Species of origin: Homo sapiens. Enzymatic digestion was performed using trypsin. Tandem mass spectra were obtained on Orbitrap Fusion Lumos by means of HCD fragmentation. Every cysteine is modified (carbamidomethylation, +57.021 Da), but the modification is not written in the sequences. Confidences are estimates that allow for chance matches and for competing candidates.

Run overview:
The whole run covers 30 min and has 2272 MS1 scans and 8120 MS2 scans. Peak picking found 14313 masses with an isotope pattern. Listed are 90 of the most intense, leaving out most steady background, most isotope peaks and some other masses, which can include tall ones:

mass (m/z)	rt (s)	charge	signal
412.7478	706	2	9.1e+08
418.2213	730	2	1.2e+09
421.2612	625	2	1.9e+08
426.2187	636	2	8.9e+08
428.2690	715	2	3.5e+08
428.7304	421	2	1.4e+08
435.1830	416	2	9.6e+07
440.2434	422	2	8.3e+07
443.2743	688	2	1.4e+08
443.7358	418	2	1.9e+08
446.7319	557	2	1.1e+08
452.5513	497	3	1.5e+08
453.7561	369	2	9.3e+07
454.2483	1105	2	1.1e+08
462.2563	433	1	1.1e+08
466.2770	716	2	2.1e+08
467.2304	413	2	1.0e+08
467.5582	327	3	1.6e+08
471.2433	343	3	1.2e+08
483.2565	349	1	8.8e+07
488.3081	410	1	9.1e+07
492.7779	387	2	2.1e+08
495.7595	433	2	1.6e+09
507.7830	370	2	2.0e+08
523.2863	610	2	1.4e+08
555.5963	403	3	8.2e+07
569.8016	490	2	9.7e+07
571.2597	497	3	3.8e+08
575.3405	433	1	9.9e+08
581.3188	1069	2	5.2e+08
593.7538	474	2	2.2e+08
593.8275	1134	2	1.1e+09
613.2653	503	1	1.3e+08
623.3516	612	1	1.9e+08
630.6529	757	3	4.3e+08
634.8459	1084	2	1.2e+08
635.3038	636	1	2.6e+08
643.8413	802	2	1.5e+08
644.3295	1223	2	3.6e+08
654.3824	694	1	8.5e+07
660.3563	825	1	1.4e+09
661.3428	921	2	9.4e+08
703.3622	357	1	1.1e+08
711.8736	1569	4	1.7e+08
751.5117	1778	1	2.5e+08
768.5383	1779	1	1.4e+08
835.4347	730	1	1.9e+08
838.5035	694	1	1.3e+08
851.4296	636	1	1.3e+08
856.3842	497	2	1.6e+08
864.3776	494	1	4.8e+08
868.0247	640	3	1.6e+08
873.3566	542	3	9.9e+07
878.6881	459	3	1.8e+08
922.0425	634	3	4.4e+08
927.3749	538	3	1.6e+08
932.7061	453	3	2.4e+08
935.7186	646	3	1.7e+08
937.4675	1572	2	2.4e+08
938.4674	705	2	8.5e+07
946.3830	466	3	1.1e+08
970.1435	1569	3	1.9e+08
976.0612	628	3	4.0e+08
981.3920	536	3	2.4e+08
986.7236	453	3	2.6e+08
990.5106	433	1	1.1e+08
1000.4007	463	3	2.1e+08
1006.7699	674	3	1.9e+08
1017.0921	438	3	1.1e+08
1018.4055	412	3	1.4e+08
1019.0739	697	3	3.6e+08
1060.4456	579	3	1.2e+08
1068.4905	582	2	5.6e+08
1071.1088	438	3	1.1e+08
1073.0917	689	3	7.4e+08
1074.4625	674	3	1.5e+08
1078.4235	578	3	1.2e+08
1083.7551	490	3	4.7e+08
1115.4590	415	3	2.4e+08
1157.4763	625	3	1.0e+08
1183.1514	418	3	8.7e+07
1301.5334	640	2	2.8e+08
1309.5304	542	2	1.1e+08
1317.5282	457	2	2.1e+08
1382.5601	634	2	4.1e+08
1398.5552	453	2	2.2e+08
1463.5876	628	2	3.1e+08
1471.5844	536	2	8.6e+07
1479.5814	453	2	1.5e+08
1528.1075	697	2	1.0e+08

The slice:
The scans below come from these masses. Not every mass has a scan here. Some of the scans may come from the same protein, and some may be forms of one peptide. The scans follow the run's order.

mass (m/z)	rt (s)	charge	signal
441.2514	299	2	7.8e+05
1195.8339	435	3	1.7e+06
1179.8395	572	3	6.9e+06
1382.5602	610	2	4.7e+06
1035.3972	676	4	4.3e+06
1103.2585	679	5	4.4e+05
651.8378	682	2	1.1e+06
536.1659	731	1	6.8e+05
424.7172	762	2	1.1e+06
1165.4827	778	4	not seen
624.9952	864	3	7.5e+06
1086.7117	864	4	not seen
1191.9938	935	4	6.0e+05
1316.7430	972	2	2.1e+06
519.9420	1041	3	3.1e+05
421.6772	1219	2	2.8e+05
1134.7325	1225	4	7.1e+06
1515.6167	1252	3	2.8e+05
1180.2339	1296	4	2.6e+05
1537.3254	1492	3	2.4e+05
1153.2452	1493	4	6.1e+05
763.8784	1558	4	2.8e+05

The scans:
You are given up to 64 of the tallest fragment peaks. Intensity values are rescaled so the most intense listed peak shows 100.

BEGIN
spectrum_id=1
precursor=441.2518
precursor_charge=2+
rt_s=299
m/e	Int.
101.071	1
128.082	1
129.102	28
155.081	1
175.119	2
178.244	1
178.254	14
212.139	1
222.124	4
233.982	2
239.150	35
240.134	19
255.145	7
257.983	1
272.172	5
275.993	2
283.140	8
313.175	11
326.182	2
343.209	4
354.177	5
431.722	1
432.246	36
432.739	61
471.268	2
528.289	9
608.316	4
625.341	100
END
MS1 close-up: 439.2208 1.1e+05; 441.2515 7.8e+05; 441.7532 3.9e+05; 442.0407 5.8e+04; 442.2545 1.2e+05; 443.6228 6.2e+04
ID: QKPGQAPR
Reliability: 99%
Alternative assignments: none in contention
Protein: Immunoglobulin kappa variable 3-20 (IGKV3-20, P01619) (or a close relative)
Ion assignments:
mz,ion
101.07,a1
155.08,internal-PG
175.12,y1
239.15,b2-H2O
240.13,b2-NH3
255.15,y2-NH3
272.17,y2
283.14,internal-PGQ
313.18,y6++
326.18,y3-NH3
343.21,y3
354.18,internal-PGQA
432.25,precursor-H2O++
432.74,precursor-NH3++
471.27,y4
528.29,y5
608.32,y6-NH3
625.34,y6

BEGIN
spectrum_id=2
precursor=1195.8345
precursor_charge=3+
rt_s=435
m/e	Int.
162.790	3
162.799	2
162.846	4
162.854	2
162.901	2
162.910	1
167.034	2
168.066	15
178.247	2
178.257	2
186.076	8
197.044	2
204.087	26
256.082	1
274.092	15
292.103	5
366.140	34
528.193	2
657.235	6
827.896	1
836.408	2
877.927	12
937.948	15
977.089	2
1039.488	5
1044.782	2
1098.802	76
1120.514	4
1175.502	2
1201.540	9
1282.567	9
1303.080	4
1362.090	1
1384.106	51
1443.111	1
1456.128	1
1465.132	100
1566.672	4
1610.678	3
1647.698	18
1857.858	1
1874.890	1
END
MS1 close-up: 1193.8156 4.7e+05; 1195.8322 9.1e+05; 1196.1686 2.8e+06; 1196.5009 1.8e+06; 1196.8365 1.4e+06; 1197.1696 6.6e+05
ID: no peptide assigned

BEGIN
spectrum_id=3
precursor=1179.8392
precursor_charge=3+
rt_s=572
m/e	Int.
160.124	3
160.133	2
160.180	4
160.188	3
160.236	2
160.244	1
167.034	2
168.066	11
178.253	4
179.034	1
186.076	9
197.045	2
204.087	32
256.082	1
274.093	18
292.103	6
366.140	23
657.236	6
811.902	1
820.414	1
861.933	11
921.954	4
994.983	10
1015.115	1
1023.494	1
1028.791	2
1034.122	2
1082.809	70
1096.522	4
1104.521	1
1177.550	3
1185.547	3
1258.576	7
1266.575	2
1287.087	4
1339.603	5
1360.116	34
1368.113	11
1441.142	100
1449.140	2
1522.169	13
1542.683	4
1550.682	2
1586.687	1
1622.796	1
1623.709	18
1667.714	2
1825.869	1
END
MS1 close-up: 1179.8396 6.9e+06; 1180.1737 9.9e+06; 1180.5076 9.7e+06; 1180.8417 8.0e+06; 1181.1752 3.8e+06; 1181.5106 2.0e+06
ID: unidentified

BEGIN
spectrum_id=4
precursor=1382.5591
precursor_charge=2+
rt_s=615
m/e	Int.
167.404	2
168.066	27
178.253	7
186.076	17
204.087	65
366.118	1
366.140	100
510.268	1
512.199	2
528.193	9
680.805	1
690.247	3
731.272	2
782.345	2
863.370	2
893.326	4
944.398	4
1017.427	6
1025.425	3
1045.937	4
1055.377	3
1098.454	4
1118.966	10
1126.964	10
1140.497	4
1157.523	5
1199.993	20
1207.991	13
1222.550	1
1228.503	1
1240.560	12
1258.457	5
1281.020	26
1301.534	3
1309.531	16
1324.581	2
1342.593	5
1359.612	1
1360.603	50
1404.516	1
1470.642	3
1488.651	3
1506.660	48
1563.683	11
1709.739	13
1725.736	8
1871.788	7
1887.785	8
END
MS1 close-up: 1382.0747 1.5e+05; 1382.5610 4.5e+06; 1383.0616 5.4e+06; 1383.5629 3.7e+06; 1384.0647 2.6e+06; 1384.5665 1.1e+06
ID: no peptide assigned

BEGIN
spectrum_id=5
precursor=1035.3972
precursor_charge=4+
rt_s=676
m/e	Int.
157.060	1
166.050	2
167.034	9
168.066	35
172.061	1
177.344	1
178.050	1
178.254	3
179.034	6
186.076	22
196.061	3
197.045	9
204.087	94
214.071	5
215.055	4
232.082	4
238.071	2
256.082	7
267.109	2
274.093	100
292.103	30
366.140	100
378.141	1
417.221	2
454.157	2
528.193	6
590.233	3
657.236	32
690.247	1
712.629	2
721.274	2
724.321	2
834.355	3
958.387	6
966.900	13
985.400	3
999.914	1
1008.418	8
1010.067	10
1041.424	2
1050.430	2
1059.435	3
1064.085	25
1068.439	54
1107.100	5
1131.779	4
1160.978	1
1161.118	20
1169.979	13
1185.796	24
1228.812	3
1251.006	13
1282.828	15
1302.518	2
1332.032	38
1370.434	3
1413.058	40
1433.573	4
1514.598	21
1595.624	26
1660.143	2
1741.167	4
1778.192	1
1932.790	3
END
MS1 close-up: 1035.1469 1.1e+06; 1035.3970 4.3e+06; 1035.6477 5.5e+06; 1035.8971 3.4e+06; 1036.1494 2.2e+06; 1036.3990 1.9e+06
ID: HEEGHMLN(+2204.77)CTCFGQGR at M+1
Reliability: 90%
Alternative assignments: none in contention
Protein: Fibronectin (FN1, P02751)
Ion assignments:
mz,ion
168.07,oxonium HexNAc-2H2O
186.08,oxonium HexNAc-H2O
204.09,oxonium HexNAc
267.11,b2
274.09,oxonium NeuAc-H2O
292.10,oxonium NeuAc
366.14,oxonium HexHexNAc
378.14,b3-H2O
417.22,y4
528.19,oxonium Hex2HexNAc
590.23,b5
657.24,oxonium HexHexNAcNeuAc
712.63,Y1+++
721.27,b6
724.32,y6
834.36,b7
966.90,Y0++
985.40,y8
1068.44,Y1++
1169.98,Y2++
1251.01,Y3++
1332.03,Y4++
1413.06,Y5++
1932.79,Y0

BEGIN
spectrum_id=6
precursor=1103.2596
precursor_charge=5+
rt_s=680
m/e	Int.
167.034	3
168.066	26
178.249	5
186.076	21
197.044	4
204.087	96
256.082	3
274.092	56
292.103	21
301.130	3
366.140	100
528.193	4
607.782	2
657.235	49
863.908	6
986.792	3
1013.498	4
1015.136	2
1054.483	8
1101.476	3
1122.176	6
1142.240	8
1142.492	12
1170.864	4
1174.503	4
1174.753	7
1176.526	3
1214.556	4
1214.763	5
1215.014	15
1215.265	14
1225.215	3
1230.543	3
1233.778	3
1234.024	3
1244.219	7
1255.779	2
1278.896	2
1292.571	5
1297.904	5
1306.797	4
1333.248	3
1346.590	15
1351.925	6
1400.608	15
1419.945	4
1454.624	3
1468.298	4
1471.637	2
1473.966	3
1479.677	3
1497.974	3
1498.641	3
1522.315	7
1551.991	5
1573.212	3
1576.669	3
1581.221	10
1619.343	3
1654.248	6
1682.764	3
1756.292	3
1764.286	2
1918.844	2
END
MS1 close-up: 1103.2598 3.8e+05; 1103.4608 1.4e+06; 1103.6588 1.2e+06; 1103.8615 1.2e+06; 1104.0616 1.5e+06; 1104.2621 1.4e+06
ID: unknown

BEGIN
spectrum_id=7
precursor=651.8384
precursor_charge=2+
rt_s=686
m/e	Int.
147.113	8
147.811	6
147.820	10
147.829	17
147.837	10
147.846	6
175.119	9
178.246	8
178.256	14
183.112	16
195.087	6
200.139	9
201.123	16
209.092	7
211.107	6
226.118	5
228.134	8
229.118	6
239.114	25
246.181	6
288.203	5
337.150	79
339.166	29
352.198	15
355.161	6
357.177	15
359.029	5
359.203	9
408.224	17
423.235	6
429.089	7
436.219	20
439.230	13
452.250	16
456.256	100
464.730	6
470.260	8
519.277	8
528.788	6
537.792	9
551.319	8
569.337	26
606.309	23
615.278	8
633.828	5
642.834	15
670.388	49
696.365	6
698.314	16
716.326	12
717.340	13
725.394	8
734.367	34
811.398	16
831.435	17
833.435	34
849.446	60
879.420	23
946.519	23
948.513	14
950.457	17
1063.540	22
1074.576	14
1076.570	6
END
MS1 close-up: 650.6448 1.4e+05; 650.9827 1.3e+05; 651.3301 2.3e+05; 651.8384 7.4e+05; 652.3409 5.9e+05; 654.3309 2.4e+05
ID: none found

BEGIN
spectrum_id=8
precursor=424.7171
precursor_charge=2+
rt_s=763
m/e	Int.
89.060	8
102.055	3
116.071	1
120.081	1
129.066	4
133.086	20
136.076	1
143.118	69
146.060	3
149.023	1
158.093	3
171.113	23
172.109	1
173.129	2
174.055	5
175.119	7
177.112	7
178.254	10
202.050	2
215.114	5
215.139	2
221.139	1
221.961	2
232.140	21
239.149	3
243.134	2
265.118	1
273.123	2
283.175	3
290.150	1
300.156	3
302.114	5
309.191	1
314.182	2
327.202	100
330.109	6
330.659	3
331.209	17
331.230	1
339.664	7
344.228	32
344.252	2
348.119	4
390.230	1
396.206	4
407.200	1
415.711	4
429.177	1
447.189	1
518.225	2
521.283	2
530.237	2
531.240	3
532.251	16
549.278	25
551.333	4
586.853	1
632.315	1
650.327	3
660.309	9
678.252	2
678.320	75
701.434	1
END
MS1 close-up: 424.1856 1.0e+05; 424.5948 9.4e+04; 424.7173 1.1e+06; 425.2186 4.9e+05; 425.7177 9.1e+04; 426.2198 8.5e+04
ID: GLEW(+31.99)VGR
Reliability: 90%
Alternative assignments: none in contention
Protein: Immunoglobulin heavy variable 3-72 (IGHV3-72, A0A0B4J1Y9) (or a close relative)
Ion assignments:
mz,ion
102.06,immonium E
143.12,a2
158.09,y1-NH3
171.11,b2
175.12,y1
215.11,y2-NH3
215.14,internal-LE-CO
232.14,y2
243.13,internal-LE
300.16,b3
314.18,y3-NH3
330.11,internal-EW(+31.99)-H2O
330.66,y5-H2O++
331.21,y3
339.66,y5++
348.12,internal-EW(+31.99)
396.21,y6++
415.71,precursor-H2O++
429.18,internal-EW(+31.99)V-H2O
447.19,internal-EW(+31.99)V
518.23,b4
532.25,y4-NH3
549.28,y4
660.31,y5-H2O
678.32,y5

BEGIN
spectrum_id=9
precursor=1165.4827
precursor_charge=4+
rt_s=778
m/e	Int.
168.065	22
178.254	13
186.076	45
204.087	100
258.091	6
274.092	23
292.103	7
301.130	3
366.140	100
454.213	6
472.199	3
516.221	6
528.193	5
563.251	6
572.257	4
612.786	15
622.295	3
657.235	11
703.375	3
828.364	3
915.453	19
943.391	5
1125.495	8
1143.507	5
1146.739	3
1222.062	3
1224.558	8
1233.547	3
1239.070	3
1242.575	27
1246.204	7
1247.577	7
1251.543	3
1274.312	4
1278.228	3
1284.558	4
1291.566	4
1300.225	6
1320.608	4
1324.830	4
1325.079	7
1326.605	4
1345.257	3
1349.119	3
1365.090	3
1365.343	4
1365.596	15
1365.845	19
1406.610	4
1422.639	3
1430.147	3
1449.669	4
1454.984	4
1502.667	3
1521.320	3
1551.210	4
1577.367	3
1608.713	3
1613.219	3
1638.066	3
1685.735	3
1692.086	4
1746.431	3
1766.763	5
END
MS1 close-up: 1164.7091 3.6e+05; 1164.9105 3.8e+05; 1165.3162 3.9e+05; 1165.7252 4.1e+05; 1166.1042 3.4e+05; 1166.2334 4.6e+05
ID: no confident match

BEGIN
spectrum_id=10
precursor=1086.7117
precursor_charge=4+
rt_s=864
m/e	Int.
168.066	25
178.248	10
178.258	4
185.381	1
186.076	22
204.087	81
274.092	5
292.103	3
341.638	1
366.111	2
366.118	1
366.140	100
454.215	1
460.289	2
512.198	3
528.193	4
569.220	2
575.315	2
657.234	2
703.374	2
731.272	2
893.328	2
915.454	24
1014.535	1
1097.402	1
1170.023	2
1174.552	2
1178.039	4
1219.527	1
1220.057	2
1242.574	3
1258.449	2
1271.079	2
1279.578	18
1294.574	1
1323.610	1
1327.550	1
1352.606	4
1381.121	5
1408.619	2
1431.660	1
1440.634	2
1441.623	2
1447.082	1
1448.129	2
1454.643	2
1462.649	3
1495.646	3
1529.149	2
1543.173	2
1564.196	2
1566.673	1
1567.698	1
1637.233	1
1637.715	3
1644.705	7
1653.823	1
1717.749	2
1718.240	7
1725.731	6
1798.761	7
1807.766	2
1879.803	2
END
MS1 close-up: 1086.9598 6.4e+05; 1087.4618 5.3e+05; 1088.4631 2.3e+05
ID: GLTFQQNASSM(+15.99)CVPDQDTAIR, glycosylated (about 1988 Da of glycan, composition uncertain), taking the precursor as the M+1 isotope peak
Reliability: 90%
Alternative assignments: none in contention
Protein: Immunoglobulin heavy constant mu (IGHM, P01871) (or a close relative)
Ion assignments:
mz,ion
168.07,oxonium HexNAc-2H2O
186.08,oxonium HexNAc-H2O
204.09,oxonium HexNAc
366.14,oxonium HexHexNAc
460.29,y4
528.19,oxonium Hex2HexNAc
575.32,y5
703.37,y6
915.45,y8
1174.55,y10
1178.04,Y0++
1279.58,Y1++
1381.12,Y2++
1408.62,y12
1431.66,y13-CH4SO
1440.63,b13
1495.65,y13
1543.17,Y4++

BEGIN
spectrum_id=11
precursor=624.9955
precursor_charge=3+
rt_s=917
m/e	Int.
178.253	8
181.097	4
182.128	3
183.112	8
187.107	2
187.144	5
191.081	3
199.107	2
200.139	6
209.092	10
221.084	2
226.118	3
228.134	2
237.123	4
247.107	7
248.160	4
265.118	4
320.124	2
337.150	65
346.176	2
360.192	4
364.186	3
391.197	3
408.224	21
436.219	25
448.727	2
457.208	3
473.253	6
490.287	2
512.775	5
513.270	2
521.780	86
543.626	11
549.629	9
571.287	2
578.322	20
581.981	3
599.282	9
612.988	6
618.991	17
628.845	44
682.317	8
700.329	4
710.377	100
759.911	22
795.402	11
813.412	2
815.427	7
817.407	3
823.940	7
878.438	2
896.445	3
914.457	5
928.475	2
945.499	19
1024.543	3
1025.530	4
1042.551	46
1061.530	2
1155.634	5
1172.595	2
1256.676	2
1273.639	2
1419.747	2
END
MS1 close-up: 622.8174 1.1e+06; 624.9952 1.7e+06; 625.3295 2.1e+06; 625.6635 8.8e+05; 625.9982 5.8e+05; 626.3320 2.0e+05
ID: EPQVYTLPPSRDELTK
Reliability: 99%
Alternative assignments: none in contention
Protein: Immunoglobulin gamma-1 heavy chain (P0DOX5) (or a close relative)
Ion assignments:
mz,ion
199.11,a2
200.14,internal-QV-CO
209.09,b2-H2O
226.12,internal-PQ
228.13,internal-QV
237.12,internal-YT-CO
247.11,internal-YT-H2O
248.16,y2
265.12,internal-YT
337.15,b3-H2O
346.18,internal-VYT-H2O
364.19,internal-VYT
391.20,internal-QVY
436.22,b4-H2O
473.25,y8++
490.29,y4
512.78,y9-H2O++
513.27,y9-NH3++
521.78,y9++
549.63,y14+++
578.32,y10++
581.98,y15+++
599.28,b5-H2O
618.99,precursor-H2O+++
628.85,y11++
682.32,internal-PPSRDE
700.33,b6-H2O
710.38,y12++
759.91,y13++
813.41,b14++
815.43,y14-NH3++
823.94,y14++
928.48,b8
945.50,y8
1024.54,y9-H2O
1025.53,b9
1042.55,y9
1155.63,y10
1256.68,y11
1419.75,y12

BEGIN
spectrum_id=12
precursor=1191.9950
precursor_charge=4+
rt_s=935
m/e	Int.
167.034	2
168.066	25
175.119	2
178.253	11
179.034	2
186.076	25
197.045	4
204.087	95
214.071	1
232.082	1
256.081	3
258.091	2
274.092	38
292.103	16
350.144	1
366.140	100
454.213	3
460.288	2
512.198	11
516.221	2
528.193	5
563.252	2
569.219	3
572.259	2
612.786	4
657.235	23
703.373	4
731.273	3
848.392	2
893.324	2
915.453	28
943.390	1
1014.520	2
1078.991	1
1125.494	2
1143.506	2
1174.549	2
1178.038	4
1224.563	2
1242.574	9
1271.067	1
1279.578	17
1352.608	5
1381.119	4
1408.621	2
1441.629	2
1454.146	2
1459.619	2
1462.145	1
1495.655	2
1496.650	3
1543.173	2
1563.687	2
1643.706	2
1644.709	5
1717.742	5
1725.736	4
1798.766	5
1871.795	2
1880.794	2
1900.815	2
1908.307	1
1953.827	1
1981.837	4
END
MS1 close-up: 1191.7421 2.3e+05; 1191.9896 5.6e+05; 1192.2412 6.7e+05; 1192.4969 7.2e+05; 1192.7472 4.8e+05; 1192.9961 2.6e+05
ID: GLTFQQNASSM(+15.99)CVPDQDTAIR plus an N-glycan near 2409 Da; its composition is open, taking the precursor as the M+1 isotope peak
Reliability: 90%
Alternative assignments: none in contention
Protein: Immunoglobulin heavy constant mu (IGHM, P01871) (or a close relative)
Ion assignments:
mz,ion
168.07,oxonium HexNAc-2H2O
175.12,y1
186.08,oxonium HexNAc-H2O
204.09,oxonium HexNAc
274.09,oxonium NeuAc-H2O
292.10,oxonium NeuAc
366.14,oxonium HexHexNAc
460.29,y4
512.20,oxonium HexHexNAcFuc
528.19,oxonium Hex2HexNAc
657.24,oxonium HexHexNAcNeuAc
703.37,y6
915.45,y8
1014.52,y9
1174.55,y10
1178.04,Y0++
1279.58,Y1++
1352.61,Y1+Fuc++
1381.12,Y2++
1408.62,y12
1454.15,Y2+Fuc++
1462.15,Y3++
1495.66,y13
1496.65,y13 isotope
1543.17,Y4++

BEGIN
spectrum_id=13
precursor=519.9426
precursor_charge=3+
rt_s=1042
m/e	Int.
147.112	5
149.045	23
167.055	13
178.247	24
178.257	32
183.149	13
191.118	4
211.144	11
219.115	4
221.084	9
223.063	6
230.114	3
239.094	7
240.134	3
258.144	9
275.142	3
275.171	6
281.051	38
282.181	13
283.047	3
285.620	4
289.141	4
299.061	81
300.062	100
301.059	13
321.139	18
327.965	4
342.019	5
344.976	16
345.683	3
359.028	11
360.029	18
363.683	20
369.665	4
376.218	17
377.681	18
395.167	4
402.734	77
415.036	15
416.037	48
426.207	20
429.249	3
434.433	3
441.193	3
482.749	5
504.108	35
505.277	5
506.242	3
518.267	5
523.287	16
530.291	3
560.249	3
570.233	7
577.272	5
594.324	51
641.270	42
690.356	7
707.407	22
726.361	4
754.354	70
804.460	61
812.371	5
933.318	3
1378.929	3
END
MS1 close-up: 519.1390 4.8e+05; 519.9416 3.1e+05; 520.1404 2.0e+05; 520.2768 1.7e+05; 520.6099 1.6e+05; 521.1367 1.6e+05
ID: M(+15.99)VGHEALPLAFTQK
Reliability: 90%
Alternative assignments: MVGH(+15.99)EALPLAFTQK (prob. 5%)
The fragments leave the site open.
Protein: Immunoglobulin alpha-2 heavy chain (P0DOX2) (or a close relative)
Ion assignments (first sequence):
mz,ion
147.11,y1
183.15,internal-LP-CO
211.14,internal-LP
219.12,a2
230.11,internal-TQ
240.13,b3-CH4SO
258.14,y2-NH3
275.17,y2
282.18,internal-ALP
285.62,b5++
321.14,b6++
376.22,y3
377.68,b7++
395.17,internal-GHEA
402.73,y7++
426.21,b8++
429.25,internal-PLAF
441.19,b4
482.75,b9++
505.28,y4-H2O
518.27,b10++
523.29,y4
570.23,b5
577.27,b6-CH4SO
594.32,y5
641.27,b6
690.36,b7-CH4SO
707.41,y6
726.36,a7
754.35,b7
804.46,y7

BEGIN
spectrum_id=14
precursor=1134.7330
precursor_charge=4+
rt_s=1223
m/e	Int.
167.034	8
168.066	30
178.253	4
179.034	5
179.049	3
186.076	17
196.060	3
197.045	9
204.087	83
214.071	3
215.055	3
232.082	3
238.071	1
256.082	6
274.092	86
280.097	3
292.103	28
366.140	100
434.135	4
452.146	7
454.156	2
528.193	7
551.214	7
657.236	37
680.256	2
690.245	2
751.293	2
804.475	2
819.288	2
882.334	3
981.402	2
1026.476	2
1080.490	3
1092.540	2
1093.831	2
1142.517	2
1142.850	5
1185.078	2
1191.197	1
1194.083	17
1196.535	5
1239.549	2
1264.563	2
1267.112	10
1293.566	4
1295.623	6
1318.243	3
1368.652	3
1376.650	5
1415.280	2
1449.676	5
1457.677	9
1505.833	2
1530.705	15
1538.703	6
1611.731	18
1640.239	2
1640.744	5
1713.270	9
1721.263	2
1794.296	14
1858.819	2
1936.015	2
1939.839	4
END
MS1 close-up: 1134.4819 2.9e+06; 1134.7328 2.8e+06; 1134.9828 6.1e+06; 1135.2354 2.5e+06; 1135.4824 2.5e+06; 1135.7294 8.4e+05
ID: unassigned

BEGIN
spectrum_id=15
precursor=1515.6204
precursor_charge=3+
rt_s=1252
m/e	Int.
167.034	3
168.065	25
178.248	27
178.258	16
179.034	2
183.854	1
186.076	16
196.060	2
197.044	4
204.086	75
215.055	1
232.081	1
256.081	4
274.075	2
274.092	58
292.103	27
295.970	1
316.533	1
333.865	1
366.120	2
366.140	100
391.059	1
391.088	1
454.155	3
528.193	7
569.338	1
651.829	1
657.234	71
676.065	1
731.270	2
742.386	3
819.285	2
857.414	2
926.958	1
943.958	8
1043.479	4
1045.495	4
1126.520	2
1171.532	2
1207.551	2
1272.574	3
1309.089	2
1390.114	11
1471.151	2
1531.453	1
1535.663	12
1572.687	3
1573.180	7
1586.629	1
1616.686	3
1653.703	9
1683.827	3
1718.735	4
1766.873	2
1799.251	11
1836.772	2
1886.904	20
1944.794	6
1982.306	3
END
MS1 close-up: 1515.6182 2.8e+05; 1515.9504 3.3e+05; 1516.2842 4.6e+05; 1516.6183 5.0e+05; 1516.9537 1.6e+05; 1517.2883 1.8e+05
ID: LAN(+2861.00)LTQGEDQYYLR
Reliability: 90%
Alternative assignments: none in contention
Protein: Clusterin (CLU, P10909)
Ion assignments:
mz,ion
168.07,oxonium HexNAc-2H2O
186.08,oxonium HexNAc-H2O
204.09,oxonium HexNAc
274.09,oxonium NeuAc-H2O
292.10,oxonium NeuAc
366.14,oxonium HexHexNAc
528.19,oxonium Hex2HexNAc
657.23,oxonium HexHexNAcNeuAc
742.39,y5
857.41,y6
943.96,Y1++
1043.48,y8
1045.50,Y2++
1126.52,Y3++
1171.53,y9
1207.55,Y4++
1272.57,y10
1683.83,Y0
1886.90,Y1

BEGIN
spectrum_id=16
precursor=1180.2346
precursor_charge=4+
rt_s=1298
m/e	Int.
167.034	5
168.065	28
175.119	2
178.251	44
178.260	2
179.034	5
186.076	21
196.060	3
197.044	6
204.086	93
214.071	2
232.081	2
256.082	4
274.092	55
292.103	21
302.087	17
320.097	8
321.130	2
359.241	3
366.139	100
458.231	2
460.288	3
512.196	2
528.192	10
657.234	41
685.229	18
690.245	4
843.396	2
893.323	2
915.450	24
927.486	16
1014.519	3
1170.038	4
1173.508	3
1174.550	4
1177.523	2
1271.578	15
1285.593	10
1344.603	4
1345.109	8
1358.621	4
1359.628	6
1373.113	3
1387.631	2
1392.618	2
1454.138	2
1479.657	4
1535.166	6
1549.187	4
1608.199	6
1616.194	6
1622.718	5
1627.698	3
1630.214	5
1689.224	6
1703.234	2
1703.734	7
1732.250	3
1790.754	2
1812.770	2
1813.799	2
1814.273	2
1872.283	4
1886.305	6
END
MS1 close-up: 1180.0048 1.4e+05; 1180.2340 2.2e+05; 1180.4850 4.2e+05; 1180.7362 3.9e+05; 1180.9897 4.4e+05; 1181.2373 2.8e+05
ID: GLTFQQNASSMCVPDQDTAIR, glycosylated (about 2378 Da of glycan, composition uncertain), taking the precursor as the M+1 isotope peak
Reliability: 90%
Alternative assignments: none in contention
Protein: Immunoglobulin heavy constant mu (IGHM, P01871) (or a close relative)
Ion assignments:
mz,ion
168.07,oxonium HexNAc-2H2O
175.12,y1
186.08,oxonium HexNAc-H2O
204.09,oxonium HexNAc
359.24,y3
366.14,oxonium HexHexNAc
458.23,y8++
460.29,y4
512.20,oxonium HexHexNAcFuc
528.19,oxonium Hex2HexNAc
843.40,b8-NH3
915.45,y8
1014.52,y9
1170.04,Y0++
1174.55,y10
1271.58,Y1++
1344.60,Y1+Fuc++
1345.11,Y1+Fuc++ isotope
1373.11,Y2++
1392.62,y12
1454.14,Y3++
1479.66,y13
1535.17,Y4++
1616.19,Y5++

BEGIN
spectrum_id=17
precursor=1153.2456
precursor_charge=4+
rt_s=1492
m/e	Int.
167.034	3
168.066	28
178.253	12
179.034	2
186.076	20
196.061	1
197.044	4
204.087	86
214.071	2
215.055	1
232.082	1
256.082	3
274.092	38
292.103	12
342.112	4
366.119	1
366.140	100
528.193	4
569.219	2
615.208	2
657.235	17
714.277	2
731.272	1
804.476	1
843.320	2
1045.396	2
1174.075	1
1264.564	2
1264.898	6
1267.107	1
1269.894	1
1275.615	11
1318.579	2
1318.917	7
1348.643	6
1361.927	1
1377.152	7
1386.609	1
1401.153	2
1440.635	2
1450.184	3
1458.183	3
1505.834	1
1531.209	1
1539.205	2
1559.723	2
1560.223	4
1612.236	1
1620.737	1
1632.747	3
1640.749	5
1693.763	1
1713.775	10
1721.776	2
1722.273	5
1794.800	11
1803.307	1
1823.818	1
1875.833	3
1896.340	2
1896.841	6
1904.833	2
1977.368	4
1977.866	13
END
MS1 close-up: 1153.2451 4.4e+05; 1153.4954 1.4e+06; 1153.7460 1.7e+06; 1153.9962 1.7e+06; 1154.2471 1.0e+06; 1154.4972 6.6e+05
ID: LAGKPTHVN(+2262.81)VSVVMAEVDGTCY
Reliability: 90%
Alternative assignments: none in contention
Protein: Isoform 1 of Immunoglobulin heavy constant alpha 1 (IGHA1, P01876-1)
Ion assignments:
mz,ion
168.07,oxonium HexNAc-2H2O
186.08,oxonium HexNAc-H2O
204.09,oxonium HexNAc
274.09,oxonium NeuAc-H2O
292.10,oxonium NeuAc
342.11,y2
366.14,oxonium HexHexNAc
528.19,oxonium Hex2HexNAc
615.21,y5
657.24,oxonium HexHexNAcNeuAc
714.28,y6
804.48,b8
843.32,y7
1045.40,y9
1174.08,Y0++
1275.62,Y1++
1348.64,Y1+Fuc++
1377.15,Y2++
1450.18,Y2+Fuc++
1458.18,Y3++
1539.21,Y4++

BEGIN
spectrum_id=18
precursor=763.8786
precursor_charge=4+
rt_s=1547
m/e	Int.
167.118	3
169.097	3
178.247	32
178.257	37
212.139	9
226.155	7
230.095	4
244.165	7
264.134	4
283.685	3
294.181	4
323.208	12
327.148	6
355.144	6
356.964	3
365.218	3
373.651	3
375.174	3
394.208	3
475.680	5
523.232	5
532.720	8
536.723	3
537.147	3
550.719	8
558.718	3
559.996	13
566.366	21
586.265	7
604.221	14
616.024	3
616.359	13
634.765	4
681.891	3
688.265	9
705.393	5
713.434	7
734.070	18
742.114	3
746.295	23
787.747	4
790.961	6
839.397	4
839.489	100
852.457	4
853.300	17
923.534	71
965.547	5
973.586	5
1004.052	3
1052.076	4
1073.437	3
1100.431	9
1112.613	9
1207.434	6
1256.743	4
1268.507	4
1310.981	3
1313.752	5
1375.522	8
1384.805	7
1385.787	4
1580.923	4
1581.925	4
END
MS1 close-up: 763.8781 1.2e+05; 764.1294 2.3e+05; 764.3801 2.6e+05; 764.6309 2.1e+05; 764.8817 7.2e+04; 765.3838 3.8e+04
ID: not identified

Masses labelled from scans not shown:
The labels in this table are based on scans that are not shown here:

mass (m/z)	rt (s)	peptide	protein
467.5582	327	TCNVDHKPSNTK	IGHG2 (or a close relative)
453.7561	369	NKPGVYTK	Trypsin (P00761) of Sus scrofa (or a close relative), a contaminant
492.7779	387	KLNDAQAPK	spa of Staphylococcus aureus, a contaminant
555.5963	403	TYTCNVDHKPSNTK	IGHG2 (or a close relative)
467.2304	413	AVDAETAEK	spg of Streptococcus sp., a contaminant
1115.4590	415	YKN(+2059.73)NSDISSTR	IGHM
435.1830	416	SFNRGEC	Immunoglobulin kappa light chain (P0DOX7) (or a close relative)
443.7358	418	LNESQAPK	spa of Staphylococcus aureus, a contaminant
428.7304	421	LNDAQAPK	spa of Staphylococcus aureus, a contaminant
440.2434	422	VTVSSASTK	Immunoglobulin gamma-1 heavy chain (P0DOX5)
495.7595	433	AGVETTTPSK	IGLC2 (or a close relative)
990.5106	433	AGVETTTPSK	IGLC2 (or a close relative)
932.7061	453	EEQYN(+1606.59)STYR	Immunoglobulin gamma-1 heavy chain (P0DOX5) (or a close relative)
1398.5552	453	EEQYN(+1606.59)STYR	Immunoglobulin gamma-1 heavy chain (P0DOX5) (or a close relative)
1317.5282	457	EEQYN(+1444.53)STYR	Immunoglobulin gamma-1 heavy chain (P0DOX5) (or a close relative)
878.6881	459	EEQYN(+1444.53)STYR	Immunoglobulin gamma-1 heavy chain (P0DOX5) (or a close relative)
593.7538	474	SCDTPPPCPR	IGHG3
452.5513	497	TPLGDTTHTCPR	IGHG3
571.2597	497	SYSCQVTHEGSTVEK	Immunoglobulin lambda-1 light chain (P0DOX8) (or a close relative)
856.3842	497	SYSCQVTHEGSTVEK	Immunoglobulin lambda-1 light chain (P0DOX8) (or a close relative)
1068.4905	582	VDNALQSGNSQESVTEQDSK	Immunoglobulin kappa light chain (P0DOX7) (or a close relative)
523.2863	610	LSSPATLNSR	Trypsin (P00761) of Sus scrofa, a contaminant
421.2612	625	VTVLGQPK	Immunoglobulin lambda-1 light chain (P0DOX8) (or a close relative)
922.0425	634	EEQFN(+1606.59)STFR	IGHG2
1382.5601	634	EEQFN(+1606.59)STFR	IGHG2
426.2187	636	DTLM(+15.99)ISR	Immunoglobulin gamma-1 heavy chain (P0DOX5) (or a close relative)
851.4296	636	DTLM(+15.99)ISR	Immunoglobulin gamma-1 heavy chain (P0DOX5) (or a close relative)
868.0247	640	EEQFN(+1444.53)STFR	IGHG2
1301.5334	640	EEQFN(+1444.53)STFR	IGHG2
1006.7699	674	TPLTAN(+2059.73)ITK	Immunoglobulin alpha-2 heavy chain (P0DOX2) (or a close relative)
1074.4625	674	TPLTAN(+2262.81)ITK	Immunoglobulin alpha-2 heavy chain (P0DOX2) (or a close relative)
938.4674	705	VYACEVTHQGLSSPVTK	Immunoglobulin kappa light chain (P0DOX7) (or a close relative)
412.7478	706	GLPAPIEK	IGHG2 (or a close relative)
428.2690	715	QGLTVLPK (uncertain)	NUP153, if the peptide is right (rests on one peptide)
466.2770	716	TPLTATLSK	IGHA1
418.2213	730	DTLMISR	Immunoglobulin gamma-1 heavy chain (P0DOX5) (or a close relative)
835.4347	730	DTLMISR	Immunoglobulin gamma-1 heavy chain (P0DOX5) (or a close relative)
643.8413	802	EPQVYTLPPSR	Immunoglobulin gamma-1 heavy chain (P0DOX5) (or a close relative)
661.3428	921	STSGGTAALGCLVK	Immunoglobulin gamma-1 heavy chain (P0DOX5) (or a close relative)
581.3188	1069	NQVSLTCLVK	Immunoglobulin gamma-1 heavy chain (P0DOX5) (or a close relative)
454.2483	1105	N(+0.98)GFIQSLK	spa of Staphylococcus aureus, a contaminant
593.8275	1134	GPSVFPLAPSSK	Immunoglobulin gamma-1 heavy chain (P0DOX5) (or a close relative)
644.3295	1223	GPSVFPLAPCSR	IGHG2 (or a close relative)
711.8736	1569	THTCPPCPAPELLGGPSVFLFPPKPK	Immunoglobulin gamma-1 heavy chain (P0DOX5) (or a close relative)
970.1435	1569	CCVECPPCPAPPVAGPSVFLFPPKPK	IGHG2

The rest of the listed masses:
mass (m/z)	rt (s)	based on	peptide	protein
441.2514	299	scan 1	QKPGQAPR	IGKV3-20 (or a close relative)
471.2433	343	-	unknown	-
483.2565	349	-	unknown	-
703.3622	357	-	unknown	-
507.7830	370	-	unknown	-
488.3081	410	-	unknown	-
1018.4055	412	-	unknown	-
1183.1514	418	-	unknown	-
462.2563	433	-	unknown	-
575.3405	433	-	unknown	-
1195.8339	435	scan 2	unknown	-
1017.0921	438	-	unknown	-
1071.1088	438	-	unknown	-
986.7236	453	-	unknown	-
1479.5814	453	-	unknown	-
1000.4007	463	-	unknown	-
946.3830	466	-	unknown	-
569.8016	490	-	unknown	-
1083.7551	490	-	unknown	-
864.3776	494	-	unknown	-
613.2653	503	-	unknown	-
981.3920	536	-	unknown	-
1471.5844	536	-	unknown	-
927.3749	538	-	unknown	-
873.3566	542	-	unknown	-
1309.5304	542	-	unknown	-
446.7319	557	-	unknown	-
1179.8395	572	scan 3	unknown	-
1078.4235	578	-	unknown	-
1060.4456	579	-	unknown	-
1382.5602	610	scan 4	unknown	-
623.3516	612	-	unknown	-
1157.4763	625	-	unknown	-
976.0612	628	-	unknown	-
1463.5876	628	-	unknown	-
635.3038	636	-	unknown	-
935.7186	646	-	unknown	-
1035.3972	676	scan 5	HEEGHMLN(+2204.77)CTCFGQGR at M+1	FN1
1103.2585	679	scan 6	unknown	-
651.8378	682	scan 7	unknown	-
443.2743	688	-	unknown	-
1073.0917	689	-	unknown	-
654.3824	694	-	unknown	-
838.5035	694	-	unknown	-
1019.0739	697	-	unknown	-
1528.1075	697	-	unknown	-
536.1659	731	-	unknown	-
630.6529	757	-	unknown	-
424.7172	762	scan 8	GLEW(+31.99)VGR	IGHV3-72 (or a close relative)
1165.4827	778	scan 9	unknown	-
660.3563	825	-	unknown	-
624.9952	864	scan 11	EPQVYTLPPSRDELTK	Immunoglobulin gamma-1 heavy chain (P0DOX5) (or a close relative)
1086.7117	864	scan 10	GLTFQQNASSM(+15.99)CVPDQDTAIR with an N-glycan of about 1988 Da, composition not settled, taking the precursor as the M+1 isotope peak	IGHM (or a close relative)
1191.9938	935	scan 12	GLTFQQNASSM(+15.99)CVPDQDTAIR carrying about 2409 Da of N-glycan of unsettled composition, taking the precursor as the M+1 isotope peak	IGHM (or a close relative)
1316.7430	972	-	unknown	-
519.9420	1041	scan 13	M(+15.99)VGHEALPLAFTQK (site uncertain)	Immunoglobulin alpha-2 heavy chain (P0DOX2) (or a close relative)
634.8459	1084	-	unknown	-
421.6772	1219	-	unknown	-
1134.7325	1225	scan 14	unknown	-
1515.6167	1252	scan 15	LAN(+2861.00)LTQGEDQYYLR	CLU
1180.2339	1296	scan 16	GLTFQQNASSMCVPDQDTAIR with an N-glycan of about 2378 Da, composition not settled, taking the precursor as the M+1 isotope peak	IGHM (or a close relative)
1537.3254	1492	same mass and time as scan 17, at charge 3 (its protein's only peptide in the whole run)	LAGKPTHVN(+2262.81)VSVVMAEVDGTCY	IGHA1 (rests on one peptide)
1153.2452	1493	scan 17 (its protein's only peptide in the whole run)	LAGKPTHVN(+2262.81)VSVVMAEVDGTCY	IGHA1 (rests on one peptide)
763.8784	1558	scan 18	unknown	-
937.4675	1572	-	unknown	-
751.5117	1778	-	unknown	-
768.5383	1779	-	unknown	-